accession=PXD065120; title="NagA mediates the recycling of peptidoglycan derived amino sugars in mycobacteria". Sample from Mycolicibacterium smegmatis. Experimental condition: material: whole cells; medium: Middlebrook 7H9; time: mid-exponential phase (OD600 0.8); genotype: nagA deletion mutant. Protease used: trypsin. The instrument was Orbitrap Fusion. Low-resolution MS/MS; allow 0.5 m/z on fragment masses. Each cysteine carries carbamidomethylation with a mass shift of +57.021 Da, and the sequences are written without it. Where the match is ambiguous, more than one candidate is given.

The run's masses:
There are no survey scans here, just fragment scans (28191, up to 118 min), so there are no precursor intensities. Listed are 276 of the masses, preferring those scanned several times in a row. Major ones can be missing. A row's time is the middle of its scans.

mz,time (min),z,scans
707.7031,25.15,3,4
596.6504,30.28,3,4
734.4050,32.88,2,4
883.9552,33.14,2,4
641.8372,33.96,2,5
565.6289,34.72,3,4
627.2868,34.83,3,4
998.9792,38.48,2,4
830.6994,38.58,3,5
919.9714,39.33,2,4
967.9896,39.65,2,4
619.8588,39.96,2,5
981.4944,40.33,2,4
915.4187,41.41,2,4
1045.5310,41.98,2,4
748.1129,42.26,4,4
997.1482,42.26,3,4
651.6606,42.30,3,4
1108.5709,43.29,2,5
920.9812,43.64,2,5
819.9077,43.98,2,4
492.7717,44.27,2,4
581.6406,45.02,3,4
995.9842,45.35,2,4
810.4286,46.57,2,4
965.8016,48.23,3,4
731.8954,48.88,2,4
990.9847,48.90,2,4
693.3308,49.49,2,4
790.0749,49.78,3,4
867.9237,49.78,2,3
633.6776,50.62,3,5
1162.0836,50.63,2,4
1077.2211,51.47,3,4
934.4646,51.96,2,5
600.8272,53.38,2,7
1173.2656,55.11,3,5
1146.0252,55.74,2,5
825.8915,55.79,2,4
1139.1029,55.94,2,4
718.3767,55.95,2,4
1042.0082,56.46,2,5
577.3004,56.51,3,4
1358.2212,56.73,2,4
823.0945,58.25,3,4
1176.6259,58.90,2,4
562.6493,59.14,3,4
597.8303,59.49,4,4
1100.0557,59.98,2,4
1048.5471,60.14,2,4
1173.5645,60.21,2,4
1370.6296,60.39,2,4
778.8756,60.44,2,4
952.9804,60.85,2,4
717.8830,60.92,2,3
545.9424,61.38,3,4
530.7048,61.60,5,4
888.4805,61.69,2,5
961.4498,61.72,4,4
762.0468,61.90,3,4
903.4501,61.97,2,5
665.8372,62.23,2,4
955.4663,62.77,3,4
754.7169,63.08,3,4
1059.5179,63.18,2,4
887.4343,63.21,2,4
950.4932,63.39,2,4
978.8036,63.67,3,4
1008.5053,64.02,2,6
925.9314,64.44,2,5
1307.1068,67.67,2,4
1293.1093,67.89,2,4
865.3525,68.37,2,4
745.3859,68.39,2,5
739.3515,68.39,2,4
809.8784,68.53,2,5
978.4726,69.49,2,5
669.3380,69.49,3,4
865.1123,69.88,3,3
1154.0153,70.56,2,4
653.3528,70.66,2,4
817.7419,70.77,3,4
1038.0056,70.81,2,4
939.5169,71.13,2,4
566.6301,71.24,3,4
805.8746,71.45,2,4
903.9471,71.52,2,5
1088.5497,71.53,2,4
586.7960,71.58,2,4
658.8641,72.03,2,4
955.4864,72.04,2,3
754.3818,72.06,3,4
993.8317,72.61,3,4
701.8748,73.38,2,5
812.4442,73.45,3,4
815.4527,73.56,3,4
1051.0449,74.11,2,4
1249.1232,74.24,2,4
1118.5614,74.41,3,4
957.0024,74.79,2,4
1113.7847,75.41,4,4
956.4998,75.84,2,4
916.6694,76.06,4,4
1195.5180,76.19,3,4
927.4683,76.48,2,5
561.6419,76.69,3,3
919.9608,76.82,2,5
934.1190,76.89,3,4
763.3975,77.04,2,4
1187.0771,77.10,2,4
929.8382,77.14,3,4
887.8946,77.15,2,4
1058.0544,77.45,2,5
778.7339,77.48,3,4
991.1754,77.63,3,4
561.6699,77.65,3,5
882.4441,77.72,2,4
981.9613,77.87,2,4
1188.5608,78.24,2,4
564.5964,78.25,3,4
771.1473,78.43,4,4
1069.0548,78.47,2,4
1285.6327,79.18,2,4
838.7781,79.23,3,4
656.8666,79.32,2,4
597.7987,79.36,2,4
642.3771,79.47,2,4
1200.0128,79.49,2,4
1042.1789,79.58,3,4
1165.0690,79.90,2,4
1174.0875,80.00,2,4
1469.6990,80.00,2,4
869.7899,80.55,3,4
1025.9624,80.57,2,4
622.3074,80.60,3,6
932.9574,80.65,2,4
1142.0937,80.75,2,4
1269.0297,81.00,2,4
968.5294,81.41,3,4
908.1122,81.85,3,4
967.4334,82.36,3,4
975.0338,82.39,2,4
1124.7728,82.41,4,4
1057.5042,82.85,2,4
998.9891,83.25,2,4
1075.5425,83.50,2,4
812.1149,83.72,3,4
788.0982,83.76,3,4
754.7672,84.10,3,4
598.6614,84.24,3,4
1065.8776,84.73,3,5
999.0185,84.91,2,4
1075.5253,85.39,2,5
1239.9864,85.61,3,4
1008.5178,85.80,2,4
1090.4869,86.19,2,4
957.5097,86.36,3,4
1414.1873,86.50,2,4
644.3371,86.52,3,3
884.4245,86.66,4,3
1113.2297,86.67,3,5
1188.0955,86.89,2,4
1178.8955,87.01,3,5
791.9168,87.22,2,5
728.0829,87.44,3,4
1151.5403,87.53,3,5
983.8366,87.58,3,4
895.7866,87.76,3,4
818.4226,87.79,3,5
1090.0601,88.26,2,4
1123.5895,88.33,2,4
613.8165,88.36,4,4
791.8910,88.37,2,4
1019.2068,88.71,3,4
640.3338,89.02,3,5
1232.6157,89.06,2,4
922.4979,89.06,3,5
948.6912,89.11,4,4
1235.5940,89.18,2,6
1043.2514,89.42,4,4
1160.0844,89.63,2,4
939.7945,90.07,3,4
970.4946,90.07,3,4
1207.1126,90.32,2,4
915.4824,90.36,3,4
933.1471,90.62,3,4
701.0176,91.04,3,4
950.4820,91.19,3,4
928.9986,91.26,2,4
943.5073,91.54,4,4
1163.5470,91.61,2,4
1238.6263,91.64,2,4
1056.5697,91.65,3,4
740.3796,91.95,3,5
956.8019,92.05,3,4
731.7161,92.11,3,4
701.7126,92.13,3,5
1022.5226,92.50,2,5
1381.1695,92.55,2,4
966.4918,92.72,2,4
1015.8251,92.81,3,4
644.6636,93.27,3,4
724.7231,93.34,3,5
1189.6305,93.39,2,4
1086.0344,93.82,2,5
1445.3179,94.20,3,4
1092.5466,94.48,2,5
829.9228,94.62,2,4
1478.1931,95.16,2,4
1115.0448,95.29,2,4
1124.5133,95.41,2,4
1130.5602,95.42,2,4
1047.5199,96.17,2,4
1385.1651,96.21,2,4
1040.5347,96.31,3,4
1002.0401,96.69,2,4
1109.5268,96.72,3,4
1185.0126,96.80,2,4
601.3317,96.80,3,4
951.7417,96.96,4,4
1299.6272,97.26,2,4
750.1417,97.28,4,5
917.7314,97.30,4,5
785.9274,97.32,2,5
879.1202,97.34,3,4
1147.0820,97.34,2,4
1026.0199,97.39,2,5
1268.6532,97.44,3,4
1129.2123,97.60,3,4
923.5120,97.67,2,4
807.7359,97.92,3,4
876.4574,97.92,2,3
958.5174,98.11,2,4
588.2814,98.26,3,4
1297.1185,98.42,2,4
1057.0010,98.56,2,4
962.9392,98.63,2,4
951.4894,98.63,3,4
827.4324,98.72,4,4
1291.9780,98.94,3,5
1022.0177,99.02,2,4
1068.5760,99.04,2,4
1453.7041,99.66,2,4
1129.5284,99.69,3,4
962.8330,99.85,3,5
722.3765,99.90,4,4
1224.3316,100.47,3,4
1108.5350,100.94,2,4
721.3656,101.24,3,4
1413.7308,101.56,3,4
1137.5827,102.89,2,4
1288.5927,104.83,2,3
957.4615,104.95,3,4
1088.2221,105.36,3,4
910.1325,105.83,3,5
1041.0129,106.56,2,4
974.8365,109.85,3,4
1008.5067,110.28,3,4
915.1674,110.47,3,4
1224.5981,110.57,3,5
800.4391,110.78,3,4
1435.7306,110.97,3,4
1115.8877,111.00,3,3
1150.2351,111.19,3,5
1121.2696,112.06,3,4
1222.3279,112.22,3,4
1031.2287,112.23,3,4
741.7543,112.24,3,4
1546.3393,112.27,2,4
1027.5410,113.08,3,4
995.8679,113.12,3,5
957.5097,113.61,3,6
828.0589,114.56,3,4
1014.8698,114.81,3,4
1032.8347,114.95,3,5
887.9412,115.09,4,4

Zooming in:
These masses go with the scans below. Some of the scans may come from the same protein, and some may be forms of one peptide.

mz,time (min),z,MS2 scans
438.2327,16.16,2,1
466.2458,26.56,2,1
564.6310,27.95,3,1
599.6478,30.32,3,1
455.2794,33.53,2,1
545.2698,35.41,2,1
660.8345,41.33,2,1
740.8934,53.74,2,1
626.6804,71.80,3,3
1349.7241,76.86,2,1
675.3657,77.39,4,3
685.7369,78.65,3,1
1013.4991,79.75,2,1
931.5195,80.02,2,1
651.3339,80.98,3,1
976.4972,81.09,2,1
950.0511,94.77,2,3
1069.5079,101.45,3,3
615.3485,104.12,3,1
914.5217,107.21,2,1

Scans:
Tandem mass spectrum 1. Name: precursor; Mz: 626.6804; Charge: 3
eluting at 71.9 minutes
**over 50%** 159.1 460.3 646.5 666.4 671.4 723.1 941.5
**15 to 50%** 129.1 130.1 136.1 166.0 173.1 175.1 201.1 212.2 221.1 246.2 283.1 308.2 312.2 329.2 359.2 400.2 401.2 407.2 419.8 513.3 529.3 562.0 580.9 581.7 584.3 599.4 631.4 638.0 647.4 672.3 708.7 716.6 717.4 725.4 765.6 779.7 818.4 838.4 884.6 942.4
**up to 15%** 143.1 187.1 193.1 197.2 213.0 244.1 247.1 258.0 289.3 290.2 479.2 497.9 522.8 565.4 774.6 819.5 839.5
Shortlist:
1) VM[Oxidation]PNAPVIVGGGVSALAPGR: very high, 99%
Protein: Pyrroline-5-carboxylate reductase (proC, I7F763)
Assignments: y1 175.1 | y3 329.2 | y4 400.2 | b10++ 497.9 | y5 513.3 | b5 529.3 | y6 584.3 | y7 671.4 | y7 M+1 672.3 | b7 725.4 | b8 838.4 | b8 M+1 839.5 | y10 884.6 | y11 941.5 | y11 M+1 942.4

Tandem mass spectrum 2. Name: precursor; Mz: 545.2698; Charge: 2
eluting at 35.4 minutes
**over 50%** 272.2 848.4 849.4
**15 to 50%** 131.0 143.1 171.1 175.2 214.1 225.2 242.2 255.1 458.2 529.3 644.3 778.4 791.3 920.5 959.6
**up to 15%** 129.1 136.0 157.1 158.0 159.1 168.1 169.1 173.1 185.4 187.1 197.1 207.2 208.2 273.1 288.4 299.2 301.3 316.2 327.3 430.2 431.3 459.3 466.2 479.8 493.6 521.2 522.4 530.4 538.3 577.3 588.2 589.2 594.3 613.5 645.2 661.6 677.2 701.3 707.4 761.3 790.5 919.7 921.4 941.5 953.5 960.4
Shortlist:
1) LQGFDAGEPR: very high, 99%
Protein: 4-hydroxy-tetrahydrodipicolinate synthase (dapA, I7G0H6)
Assignments: y1-H2O 157.1 | y1 175.2 | a2 214.1 | b2 242.2 | y2-NH3 255.1 | y2 272.2 | b3 299.2 | y4 458.2 | y4 M+1 459.3 | y9-H2O++ 479.8 | y5 529.3 | y5 M+1 530.4 | y6 644.3 | y6 M+1 645.2 | y7 791.3 | y8 848.4 | y8 M+1 849.4

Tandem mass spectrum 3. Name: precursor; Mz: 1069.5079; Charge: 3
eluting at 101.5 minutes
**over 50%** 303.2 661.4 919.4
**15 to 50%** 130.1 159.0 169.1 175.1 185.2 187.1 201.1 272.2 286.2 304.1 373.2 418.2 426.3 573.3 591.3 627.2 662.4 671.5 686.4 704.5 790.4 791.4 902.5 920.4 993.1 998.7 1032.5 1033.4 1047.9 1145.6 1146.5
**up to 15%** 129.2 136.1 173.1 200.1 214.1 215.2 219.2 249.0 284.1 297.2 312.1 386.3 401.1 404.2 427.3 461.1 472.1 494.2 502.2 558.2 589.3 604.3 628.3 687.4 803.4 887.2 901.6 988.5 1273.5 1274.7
Shortlist:
1) TLAM[Oxidation]SAIVGGALGDEAGQQM[Oxidation]QLLEEGWDQR: very high, 99%
Protein: Enoyl-[acyl-carrier-protein] reductase [NADH] (inhA, P42829)
Assignments: imm(W) 159.0 | y1 175.1 | a2 187.1 | b3 286.2 | y2 303.2 | y3 418.2 | b5-H2O 502.2 | y9++ or b6-H2O 573.3 | b6 591.3 | y4 604.3 | y5 661.4 | y5 M+1 662.4 | b7-H2O 686.4 | b7-H2O M+1 687.4 | b7 704.5 | y6 790.4 | y6 M+1 791.4 | b8 803.4 | y7 919.4 | y7 M+1 920.4 | b11 988.5 | y8 1032.5 | y8 M+1 1033.4 | y9 1145.6 | y9 M+1 1146.5 | y10 or b25++ 1273.5

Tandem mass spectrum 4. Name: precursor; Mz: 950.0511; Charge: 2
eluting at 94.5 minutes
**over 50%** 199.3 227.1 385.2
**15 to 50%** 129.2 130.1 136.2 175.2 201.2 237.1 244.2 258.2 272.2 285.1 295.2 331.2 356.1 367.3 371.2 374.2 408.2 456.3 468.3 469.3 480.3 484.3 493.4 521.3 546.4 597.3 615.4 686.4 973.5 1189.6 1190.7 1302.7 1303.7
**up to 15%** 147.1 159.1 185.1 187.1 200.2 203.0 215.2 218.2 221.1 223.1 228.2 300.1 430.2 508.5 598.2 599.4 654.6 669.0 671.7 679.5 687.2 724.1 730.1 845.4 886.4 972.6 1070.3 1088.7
Shortlist:
1) ILVTGIITDSSIAFHIAK: very high, 99%
Protein: Enoyl-[acyl-carrier-protein] reductase [NADH] (inhA, P42829)
Assignments: y1-H2O 129.2 | y1 147.1 | a2 199.3 | y2 218.2 | b2 227.1 | y3 331.2 | a5 456.3 | y4 468.3 | b5 484.3 | b6 597.3 | y5 615.4 | y6 686.4 | y8 886.4 | y9 973.5 | y10 1088.7 | y11 1189.6 | y11 M+1 1190.7 | y12 1302.7 | y12 M+1 1303.7

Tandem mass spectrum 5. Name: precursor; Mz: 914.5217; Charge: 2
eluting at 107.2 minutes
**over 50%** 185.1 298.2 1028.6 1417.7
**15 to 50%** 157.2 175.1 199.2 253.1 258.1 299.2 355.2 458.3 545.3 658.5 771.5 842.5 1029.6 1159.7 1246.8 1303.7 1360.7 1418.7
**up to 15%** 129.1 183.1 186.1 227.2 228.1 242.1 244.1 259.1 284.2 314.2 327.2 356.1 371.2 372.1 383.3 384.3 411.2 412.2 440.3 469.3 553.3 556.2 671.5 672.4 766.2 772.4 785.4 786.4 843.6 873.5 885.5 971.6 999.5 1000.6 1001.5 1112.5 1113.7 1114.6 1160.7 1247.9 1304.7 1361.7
Shortlist:
1) IAIIGGGSMGEALLSGLLR: very high, 99%
Protein: Pyrroline-5-carboxylate reductase (proC, I7F763)
Assignments: a2 157.2 | y1 175.1 | b2 185.1 | b3 298.2 | a4 or y3-H2O 383.3 | b4 411.2 | y4 458.3 | y5 545.3 | y6 658.5 | y7 771.5 | y7 M+1 772.4 | y8 842.5 | y8 M+1 843.6 | y9 971.6 | y10 1028.6 | y10 M+1 1029.6 | y11 1159.7 | y11 M+1 1160.7 | y12 1246.8 | y12 M+1 1247.9 | y13 1303.7 | y13 M+1 1304.7 | y14 1360.7 | y14 M+1 1361.7 | y15 1417.7 | y15 M+1 1418.7

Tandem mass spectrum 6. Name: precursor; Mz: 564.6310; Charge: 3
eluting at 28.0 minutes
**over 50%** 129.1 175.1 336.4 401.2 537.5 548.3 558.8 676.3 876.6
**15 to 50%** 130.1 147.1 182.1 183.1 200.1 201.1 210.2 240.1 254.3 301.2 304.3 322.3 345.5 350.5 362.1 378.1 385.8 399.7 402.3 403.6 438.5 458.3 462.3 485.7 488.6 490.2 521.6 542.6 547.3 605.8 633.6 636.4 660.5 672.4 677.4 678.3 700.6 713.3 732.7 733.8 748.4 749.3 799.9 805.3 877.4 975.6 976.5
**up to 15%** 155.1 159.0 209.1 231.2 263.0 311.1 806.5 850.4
Shortlist:
1) QVKDM[Oxidation]VVAEKFPER: very high, 99%
Protein: Pyrroline-5-carboxylate reductase (proC, I7F763)
Assignments: y1 175.1 | a2 200.1 | y3++ 201.1 | b2-H2O 210.2 | y2 304.3 | b7-H2O++ 399.7 | y3 401.2 | y3 M+1 402.3 | y8++ 488.6 | y4 548.3 | parent-H2O+++ 558.8 | y5 676.3 | y5 M+1 677.4 | y6 805.3 | y6 M+1 806.5 | y7 876.6 | y7 M+1 877.4 | y8 975.6 | y8 M+1 976.5

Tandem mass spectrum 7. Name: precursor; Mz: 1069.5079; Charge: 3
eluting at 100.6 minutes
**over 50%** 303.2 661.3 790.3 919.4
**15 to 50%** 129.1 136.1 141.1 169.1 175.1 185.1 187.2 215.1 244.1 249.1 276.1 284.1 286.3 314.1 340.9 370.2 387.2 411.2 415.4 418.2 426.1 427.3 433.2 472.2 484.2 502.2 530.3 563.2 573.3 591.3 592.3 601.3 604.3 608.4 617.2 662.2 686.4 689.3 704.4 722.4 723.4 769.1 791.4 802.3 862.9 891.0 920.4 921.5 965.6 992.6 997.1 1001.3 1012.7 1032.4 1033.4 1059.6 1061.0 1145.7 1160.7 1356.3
Same precursor as scan 3. Shared peaks include that scan's y1, y2, y3, y4, y5, y6, y7 and y8.
Shortlist:
1) TLAM[Oxidation]SAIVGGALGDEAGQQM[Oxidation]QLLEEGWDQR: high, 90%
Protein: Enoyl-[acyl-carrier-protein] reductase [NADH] (inhA, P42829)
Assignments: y1 175.1 | a2 187.2 | b2 215.1 | b3 286.3 | y2 303.2 | y3 418.2 | b4 433.2 | b5-H2O 502.2 | b6-H2O or y9++ 573.3 | b6 591.3 | b6 M+1 592.3 | y4 604.3 | y5 661.3 | y5 M+1 662.2 | b7-H2O 686.4 | b7 704.4 | y6 790.3 | y6 M+1 791.4 | y7 919.4 | y7 M+1 920.4 | y8 1032.4 | y8 M+1 1033.4 | y20++ or y9 1145.7

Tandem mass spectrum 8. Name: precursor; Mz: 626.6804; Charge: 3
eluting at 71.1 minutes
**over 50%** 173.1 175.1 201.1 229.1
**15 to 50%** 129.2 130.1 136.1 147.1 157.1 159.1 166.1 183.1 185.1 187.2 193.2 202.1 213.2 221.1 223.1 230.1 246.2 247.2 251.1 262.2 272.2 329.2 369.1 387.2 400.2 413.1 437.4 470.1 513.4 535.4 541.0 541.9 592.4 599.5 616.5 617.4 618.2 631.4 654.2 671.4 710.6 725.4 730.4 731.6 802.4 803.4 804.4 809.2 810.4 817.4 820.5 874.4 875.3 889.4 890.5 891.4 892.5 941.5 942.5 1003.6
The same precursor as scan 1. The peaks in common include that scan's b7, y1, y3, y4, y5, y7 and y11.
Shortlist:
1) VM[Oxidation]PNAPVIVGGGVSALAPGR: very high, 99%
Protein: Pyrroline-5-carboxylate reductase (proC, I7F763)
Assignments: y1-H2O 157.1 | y1 175.1 | y3 329.2 | y4 400.2 | y5 513.4 | y7 671.4 | b7 725.4 | b8-H2O 820.5 | y19++ 890.5 | y11 941.5 | y11 M+1 942.5

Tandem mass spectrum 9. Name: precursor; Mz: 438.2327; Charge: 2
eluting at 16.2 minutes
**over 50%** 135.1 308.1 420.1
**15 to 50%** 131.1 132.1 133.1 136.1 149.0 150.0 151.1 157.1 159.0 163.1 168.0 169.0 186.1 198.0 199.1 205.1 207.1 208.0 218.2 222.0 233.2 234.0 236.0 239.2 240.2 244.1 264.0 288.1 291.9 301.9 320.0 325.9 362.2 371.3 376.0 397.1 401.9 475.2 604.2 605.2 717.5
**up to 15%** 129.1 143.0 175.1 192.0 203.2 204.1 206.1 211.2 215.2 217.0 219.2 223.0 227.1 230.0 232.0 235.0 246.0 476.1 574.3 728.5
Shortlist:
1) SALESVNR: low, 50%
2) none of these: low, 50%
Protein: Enoyl-[acyl-carrier-protein] reductase [NADH] (inhA, P42829), if the peptide is right
Assignments: a2 131.1 | y1-H2O 157.1 | b2 159.0 | y1 175.1 | a3 244.1 | y4 475.2 | y4 M+1 476.1 | y5 604.2 | y6 717.5

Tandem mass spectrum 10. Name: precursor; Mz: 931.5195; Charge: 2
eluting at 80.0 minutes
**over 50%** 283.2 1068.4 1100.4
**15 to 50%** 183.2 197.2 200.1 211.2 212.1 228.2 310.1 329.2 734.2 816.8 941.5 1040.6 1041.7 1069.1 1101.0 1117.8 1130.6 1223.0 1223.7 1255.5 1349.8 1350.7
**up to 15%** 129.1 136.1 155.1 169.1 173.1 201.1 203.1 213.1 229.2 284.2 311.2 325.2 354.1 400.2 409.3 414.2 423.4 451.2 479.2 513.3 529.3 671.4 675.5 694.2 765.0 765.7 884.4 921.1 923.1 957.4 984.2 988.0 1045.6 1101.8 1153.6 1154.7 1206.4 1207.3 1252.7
Relative to scan 1, the neutral mass is about 15.99 Da lighter. The peaks in common include scan 1's y3, y4, y7, y10 and y11.
Shortlist:
1) VMPNAPVIVGGGVSALAPGR: very high, 99%
Protein: Pyrroline-5-carboxylate reductase (proC, I7F763)
Assignments: a2 203.1 | b3-H2O 310.1 | y3 329.2 | y4 400.2 | a4 414.2 | b5 or y5 513.3 | y7 671.4 | y15++ 675.5 | y18++ 816.8 | y10 884.4 | y11 941.5 | y12 1040.6 | y13 1153.6 | y13 M+1 1154.7 | y14 1252.7 | y15 1349.8 | y15 M+1 1350.7

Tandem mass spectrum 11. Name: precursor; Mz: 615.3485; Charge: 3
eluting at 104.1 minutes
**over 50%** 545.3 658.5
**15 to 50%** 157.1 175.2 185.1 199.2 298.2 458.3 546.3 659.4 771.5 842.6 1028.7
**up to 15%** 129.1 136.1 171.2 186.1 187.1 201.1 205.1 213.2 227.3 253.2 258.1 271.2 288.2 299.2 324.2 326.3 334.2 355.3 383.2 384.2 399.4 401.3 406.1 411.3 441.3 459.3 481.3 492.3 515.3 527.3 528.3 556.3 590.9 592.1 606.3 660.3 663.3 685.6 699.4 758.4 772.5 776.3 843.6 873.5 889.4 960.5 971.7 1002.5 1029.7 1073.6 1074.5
Against scan 5, the neutral mass is about 15.99 Da heavier. Shared peaks include that scan's y1, y4, y5, y6, y7, y8, y9 and y10.
Shortlist:
1) IAIIGGGSM[Oxidation]GEALLSGLLR: very high, 99%
Protein: Pyrroline-5-carboxylate reductase (proC, I7F763)
Assignments: a2 or y1-H2O 157.1 | y1 175.2 | b2 185.1 | y3++ 201.1 | y2-NH3 271.2 | y2 288.2 | b3 298.2 | y3 401.3 | b4 411.3 | y4-NH3 441.3 | y4 458.3 | y4 M+1 459.3 | y5-H2O 527.3 | y5-NH3 or b12-H2O++ 528.3 | y5 545.3 | y5 M+1 546.3 | y6 658.5 | y6 M+1 659.4 | y7 771.5 | y7 M+1 772.5 | y8 842.6 | y8 M+1 843.6 | b10 873.5 | y9 971.7 | b11 1002.5 | y10 1028.7 | y10 M+1 1029.7 | b12 1073.6 | b12 M+1 1074.5

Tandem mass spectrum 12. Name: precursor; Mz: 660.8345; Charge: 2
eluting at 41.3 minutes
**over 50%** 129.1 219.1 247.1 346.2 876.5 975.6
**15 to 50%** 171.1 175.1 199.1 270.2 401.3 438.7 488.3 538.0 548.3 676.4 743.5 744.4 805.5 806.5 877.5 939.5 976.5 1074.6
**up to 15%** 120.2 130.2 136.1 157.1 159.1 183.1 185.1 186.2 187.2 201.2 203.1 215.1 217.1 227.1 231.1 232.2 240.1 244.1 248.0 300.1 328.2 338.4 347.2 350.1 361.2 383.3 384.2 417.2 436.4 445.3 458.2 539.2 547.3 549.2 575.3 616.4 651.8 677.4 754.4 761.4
Compared with scan 6, the neutral mass is about 371.22 Da lighter. The peaks in common include scan 6's y1, y3, y4, y5, y6, y7 and y8.
Shortlist:
1) DMVVAEKFPER: very high, 99%
Protein: Pyrroline-5-carboxylate reductase (proC, I7F763)
Assignments: imm(F) 120.2 | y1-H2O 157.1 | y1 175.1 | a2 219.1 | b2 247.1 | b3-H2O 328.2 | b3 346.2 | y3-NH3 384.2 | y3 401.3 | a4 417.2 | y7++ 438.7 | b4 445.3 | y8++ or a5 488.3 | y9++ 538.0 | y4 548.3 | y4 M+1 549.2 | parent-H2O++ 651.8 | y5 676.4 | y5 M+1 677.4 | y6 805.5 | y6 M+1 806.5 | y7 876.5 | y7 M+1 877.5 | y8 975.6 | y8 M+1 976.5 | y9 1074.6

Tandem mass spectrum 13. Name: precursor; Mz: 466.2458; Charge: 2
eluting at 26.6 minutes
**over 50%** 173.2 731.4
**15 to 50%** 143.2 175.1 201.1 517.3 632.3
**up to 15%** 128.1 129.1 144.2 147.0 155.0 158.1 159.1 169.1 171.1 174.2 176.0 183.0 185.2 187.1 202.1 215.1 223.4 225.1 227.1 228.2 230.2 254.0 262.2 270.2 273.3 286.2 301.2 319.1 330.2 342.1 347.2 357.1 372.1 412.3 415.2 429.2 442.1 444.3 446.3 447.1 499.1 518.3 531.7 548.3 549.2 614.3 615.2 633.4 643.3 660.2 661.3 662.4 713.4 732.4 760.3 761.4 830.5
Shortlist:
1) TVVDAVGDR: very high, 99%
Protein: 4-hydroxy-tetrahydrodipicolinate synthase (dapA, I7G0H6)
Assignments: y1-NH3 158.1 | a2 173.2 | y1 175.1 | b2 201.1 | y3-NH3 330.2 | y3 347.2 | b4 415.2 | y4-NH3 429.2 | y4 446.3 | y5 517.3 | y5 M+1 518.3 | y6 632.3 | y6 M+1 633.4 | y7-H2O 713.4 | y7 731.4 | y7 M+1 732.4 | y8 830.5

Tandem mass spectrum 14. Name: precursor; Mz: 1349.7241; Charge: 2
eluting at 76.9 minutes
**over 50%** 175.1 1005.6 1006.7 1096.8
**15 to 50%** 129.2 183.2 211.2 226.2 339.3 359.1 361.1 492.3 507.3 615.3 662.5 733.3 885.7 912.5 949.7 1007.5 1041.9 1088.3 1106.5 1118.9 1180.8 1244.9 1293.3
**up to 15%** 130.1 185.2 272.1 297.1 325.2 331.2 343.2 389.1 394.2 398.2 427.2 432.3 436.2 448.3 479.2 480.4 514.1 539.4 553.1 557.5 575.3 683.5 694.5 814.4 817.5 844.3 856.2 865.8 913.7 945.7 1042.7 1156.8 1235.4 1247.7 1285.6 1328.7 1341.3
Shortlist:
1) LPKPAPLLELDVQNEEHLSTLADR: high, 90%
Protein: Enoyl-[acyl-carrier-protein] reductase [NADH] (inhA, P42829)
Assignments: y1 175.1 | a2 183.2 | b2 211.2 | b3 339.3 | y3 361.1 | b5 507.3 | y5 575.3 | y6 662.5 | y8 912.5 | y19++ 1096.8 | y21++ 1180.8 | y22++ 1244.9 | y23++ 1293.3

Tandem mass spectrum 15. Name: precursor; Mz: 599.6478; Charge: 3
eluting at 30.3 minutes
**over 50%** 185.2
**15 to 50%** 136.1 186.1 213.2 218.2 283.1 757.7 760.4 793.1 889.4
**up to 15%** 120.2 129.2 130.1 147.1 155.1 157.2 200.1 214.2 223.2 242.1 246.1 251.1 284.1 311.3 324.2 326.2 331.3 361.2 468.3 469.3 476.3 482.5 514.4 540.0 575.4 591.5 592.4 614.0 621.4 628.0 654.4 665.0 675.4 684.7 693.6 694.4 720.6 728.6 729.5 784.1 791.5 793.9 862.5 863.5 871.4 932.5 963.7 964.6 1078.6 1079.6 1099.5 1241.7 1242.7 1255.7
Shortlist:
1) VIAGAGSYDTAHSVHLAK: very high, 99%
Protein: 4-hydroxy-tetrahydrodipicolinate synthase (dapA, I7G0H6)
Assignments: y1-H2O 129.2 | imm(Y) 136.1 | y1 147.1 | a2 185.2 | y2-H2O 200.1 | b2 213.2 | y2 218.2 | y3 331.3 | y4 468.3 | b6 469.3 | y9++ 482.5 | y10++ 540.0 | y11++ 621.4 | y6 654.4 | y12++ 665.0 | y13++ 693.6 | y15++ 757.7 | y7 791.5 | y16++ 793.1 | y8 862.5 | y8 M+1 863.5 | y9 963.7 | y10 1078.6 | y10 M+1 1079.6 | y11 1241.7 | y11 M+1 1242.7

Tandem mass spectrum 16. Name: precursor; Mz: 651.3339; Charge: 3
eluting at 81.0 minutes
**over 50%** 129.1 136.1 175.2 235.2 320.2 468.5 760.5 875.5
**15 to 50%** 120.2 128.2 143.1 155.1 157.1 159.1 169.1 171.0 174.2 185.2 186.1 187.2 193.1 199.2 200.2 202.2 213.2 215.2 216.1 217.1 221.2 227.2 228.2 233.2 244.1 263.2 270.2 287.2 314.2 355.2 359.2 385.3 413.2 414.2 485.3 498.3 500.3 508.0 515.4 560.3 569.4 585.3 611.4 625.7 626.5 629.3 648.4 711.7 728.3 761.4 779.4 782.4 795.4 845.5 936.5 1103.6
Shortlist:
1) TNAIGTATINEAFYAAAPR: very high, 99%
Protein: Short-chain dehydrogenase/reductase SDR (MSMEI_6482, I7FVG4)
Assignments: imm(F) 120.2 | imm(Y) 136.1 | y1 175.2 | b2 216.1 | b3-NH3 270.2 | b3 287.2 | y4 414.2 | y5 485.3 | y9++ 498.3 | b7-H2O 611.4 | b7 629.3 | y6 648.4 | y7 795.4

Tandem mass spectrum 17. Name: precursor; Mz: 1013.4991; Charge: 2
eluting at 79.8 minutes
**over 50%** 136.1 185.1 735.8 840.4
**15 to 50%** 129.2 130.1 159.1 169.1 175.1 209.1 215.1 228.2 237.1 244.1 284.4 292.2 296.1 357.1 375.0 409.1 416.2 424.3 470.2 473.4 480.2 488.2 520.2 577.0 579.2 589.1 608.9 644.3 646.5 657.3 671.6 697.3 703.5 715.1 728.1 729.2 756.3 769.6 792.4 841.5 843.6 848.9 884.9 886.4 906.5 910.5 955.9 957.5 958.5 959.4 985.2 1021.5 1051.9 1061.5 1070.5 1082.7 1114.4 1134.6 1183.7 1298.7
Shortlist:
1) AGYLTGTDILNDGGVVASM[Oxidation]R: very high, 99%
Protein: Short-chain dehydrogenase/reductase SDR (MSMEI_6482, I7FVG4)
Assignments: b2 129.2 | imm(Y) 136.1 | y1 175.1 | b3 292.2 | y3 409.1 | y4 480.2 | b5-H2O 488.2 | y5 579.2 | y8 792.4 | y10 1021.5 | y11 1134.6

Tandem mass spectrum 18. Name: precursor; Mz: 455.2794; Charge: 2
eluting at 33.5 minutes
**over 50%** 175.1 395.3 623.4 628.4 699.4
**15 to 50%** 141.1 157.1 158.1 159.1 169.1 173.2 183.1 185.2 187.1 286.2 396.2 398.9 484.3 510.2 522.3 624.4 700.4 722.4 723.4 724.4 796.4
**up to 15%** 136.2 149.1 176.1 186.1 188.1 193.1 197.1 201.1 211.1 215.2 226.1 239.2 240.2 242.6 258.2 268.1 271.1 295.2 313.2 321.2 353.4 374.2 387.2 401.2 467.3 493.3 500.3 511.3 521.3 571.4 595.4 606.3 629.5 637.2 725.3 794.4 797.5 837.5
Shortlist:
1) LPAGSPVIR: very high, 99%
Protein: Pyrroline-5-carboxylate reductase (proC, I7F763)
Assignments: y1-H2O 157.1 | y1 175.1 | a2 183.1 | b2-H2O 193.1 | b2 211.1 | y4++ 242.6 | y2-NH3 271.1 | y5++ 286.2 | b4-H2O 321.2 | y3 387.2 | y8++ 398.9 | y4-NH3 467.3 | y4 484.3 | y5 571.4 | y6 628.4 | y6 M+1 629.5 | y7 699.4 | y7 M+1 700.4 | y8 796.4 | y8 M+1 797.5

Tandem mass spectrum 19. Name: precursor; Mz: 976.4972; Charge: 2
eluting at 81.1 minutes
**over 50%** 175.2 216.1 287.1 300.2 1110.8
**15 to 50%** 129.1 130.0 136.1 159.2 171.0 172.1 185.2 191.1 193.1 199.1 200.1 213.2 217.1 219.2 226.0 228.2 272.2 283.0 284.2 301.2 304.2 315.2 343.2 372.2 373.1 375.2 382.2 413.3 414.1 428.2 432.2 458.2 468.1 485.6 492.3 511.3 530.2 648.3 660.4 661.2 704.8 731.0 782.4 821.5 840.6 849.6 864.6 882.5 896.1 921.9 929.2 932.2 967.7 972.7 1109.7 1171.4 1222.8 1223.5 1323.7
Same neutral mass as scan 16, at another charge and at about the same time. The peaks in common include scan 16's b2, b3, y1 and y6.
Shortlist:
1) TNAIGTATINEAFYAAAPR: very high, 99%
Protein: Short-chain dehydrogenase/reductase SDR (MSMEI_6482, I7FVG4)
Assignments: imm(Y) 136.1 | y1 175.2 | b2-NH3 199.1 | b2 216.1 | y2 272.2 | b3 287.1 | y3 343.2 | b4-H2O 382.2 | a6 530.2 | y6 648.3 | parent-H2O++ 967.7 | y10 1109.7 | y12 1323.7

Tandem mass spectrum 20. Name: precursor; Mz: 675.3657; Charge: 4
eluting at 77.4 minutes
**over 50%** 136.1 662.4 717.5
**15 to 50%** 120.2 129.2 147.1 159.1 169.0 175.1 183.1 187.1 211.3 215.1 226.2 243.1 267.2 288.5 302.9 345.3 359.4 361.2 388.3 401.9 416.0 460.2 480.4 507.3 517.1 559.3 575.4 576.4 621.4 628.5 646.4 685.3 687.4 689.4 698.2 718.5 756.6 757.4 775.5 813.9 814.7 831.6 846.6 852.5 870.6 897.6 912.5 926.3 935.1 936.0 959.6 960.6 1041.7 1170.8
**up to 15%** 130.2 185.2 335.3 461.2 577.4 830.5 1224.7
The same neutral mass as scan 14, at another charge. Recurring here: that scan's b2, b5, y1, y3, y5, y6 and y8.
Shortlist:
1) LPKPAPLLELDVQNEEHLSTLADR: very high, 99%
Protein: Enoyl-[acyl-carrier-protein] reductase [NADH] (inhA, P42829)
Assignments: y1 175.1 | a2 183.1 | b2 211.3 | b6++ 302.9 | b7++ 359.4 | y3 361.2 | y7++ 388.3 | b8++ 416.0 | b9++ 480.4 | b5 507.3 | y5 575.4 | y6 662.4 | b7 717.5 | b7 M+1 718.5 | y13++ 756.6 | y7 775.5 | y14++ 813.9 | b8 830.5 | y15++ 870.6 | y8 912.5 | y16++ 935.1 | b9 959.6 | y9 1041.7

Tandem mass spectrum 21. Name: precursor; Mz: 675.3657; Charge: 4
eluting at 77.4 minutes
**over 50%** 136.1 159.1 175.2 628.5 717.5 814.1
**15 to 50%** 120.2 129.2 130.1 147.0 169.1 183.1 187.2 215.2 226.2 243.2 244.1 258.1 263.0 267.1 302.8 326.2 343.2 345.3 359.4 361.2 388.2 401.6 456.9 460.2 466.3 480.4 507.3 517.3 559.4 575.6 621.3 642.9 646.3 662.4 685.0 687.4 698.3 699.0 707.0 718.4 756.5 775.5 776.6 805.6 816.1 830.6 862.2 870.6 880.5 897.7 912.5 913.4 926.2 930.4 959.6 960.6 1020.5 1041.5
The same precursor as scan 20 and at about the same time. The peaks in common include scan 20's y3, y6, y7, y7++, y8, y9, y14++ and y15++.
Shortlist:
1) LPKPAPLLELDVQNEEHLSTLADR: very high, 99%
Protein: Enoyl-[acyl-carrier-protein] reductase [NADH] (inhA, P42829)
Assignments: y1 175.2 | a2 183.1 | b6++ 302.8 | y3-H2O 343.2 | b7++ 359.4 | y3 361.2 | y7++ 388.2 | y8++ 456.9 | b9++ 480.4 | b5 507.3 | y11++ 642.9 | y6 662.4 | b13-H2O++ or y18+++ 699.0 | y12++ 707.0 | b7 717.5 | b7 M+1 718.4 | y7 775.5 | y7 M+1 776.6 | y14++ 814.1 | b8 830.6 | y15++ 870.6 | y8 912.5 | y8 M+1 913.4 | b9 959.6 | b9 M+1 960.6 | y9 1041.5

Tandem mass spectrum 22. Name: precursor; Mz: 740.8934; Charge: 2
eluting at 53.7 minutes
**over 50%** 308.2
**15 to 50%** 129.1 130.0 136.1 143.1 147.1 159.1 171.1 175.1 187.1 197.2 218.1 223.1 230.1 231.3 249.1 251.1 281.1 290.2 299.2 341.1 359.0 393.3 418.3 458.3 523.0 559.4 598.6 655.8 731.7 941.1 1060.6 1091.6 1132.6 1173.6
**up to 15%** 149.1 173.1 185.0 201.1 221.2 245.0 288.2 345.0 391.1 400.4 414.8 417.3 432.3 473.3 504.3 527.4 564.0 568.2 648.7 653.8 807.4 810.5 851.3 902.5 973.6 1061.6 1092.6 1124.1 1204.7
Shortlist:
1) GIHISAYSYASLAK: very high, 99%
Protein: Enoyl-[acyl-carrier-protein] reductase [NADH] (inhA, P42829)
Assignments: y1-H2O 129.1 | imm(Y) 136.1 | a2 143.1 | y1 147.1 | b2 171.1 | y2-NH3 201.1 | y2 218.1 | b3-H2O 290.2 | b3 308.2 | a4 393.3 | y4 418.3 | y12++ 655.8 | y8 902.5 | y9 973.6 | y10 1060.6 | y10 M+1 1061.6 | b11-H2O 1132.6 | y11 1173.6

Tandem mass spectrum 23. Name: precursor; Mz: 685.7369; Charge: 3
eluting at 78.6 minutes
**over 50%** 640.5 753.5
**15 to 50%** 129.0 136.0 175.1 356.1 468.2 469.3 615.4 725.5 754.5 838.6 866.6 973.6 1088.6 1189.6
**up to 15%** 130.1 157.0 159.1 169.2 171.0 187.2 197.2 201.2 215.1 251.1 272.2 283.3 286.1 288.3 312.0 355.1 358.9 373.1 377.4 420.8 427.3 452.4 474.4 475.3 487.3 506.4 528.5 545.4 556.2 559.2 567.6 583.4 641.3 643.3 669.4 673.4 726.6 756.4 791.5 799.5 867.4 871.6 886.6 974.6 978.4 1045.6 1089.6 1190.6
Relative to scan 4, the neutral mass is about 156.10 Da heavier. Recurring here: that scan's y4, y5, y8, y9, y10 and y11. Shifted by that mass: scan 4's b5 to 640.5 (b6 here), b6 to 753.5 (b7 here).
Shortlist:
1) RILVTGIITDSSIAFHIAK: very high, 99%
Protein: Enoyl-[acyl-carrier-protein] reductase [NADH] (inhA, P42829)
Assignments: a1 or y1-H2O 129.0 | y2-NH3 201.2 | b7++ 377.4 | y4 468.2 | y9++ 487.3 | b5 583.4 | y5 615.4 | b6 640.5 | b6 M+1 641.3 | a7 725.5 | b7 753.5 | b7 M+1 754.5 | y7 799.5 | a8 838.6 | b8 866.6 | b8 M+1 867.4 | y8 886.6 | y9 973.6 | y9 M+1 974.6 | y10 1088.6 | y10 M+1 1089.6 | y11 1189.6 | y11 M+1 1190.6

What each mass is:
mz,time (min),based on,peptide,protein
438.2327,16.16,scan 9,SALESVNR (uncertain),"inhA, if the peptide is right"
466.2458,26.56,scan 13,TVVDAVGDR,dapA
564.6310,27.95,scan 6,QVKDM[Oxidation]VVAEKFPER,proC
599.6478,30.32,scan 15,VIAGAGSYDTAHSVHLAK,dapA
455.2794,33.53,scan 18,LPAGSPVIR,proC
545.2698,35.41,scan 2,LQGFDAGEPR,dapA
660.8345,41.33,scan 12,DMVVAEKFPER,proC
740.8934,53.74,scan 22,GIHISAYSYASLAK,inhA
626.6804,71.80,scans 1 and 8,VM[Oxidation]PNAPVIVGGGVSALAPGR,proC
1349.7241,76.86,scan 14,LPKPAPLLELDVQNEEHLSTLADR,inhA
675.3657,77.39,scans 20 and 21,LPKPAPLLELDVQNEEHLSTLADR,inhA
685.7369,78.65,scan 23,RILVTGIITDSSIAFHIAK,inhA
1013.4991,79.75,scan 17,AGYLTGTDILNDGGVVASM[Oxidation]R,Short-chain dehydrogenase/reductase SDR (I7FVG4)
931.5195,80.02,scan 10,VMPNAPVIVGGGVSALAPGR,proC
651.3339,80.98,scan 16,TNAIGTATINEAFYAAAPR,Short-chain dehydrogenase/reductase SDR (I7FVG4)
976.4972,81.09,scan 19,TNAIGTATINEAFYAAAPR,Short-chain dehydrogenase/reductase SDR (I7FVG4)
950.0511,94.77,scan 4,ILVTGIITDSSIAFHIAK,inhA
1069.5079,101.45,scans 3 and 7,TLAM[Oxidation]SAIVGGALGDEAGQQM[Oxidation]QLLEEGWDQR,inhA
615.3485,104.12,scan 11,IAIIGGGSM[Oxidation]GEALLSGLLR,proC
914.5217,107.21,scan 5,IAIIGGGSMGEALLSGLLR,proC

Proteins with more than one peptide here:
- Scans 1, 5, 6, 8, 10, 11, 12 and 18: 5 peptides of Pyrroline-5-carboxylate reductase (proC, I7F763). These scans cover residues 4-22, 26-39 and 112-140 of its 286 residues.
- Scans 2, 13 and 15: 3 peptides of 4-hydroxy-tetrahydrodipicolinate synthase (dapA, I7G0H6). These scans cover residues 72-80, 83-100 and 266-275 of its 300 residues.
- Scans 3, 4, 7, 14, 20, 21, 22 and 23: 5 peptides of Enoyl-[acyl-carrier-protein] reductase [NADH] (inhA, P42829). These scans cover residues 9-27, 54-77, 119-132 and 196-225 of its 269 residues. Scan 9 may belong here too.
- Scans 16, 17 and 19: 2 peptides of Short-chain dehydrogenase/reductase SDR (MSMEI_6482, I7FVG4). These scans cover residues 100-118 and 250-269 of its 281 residues.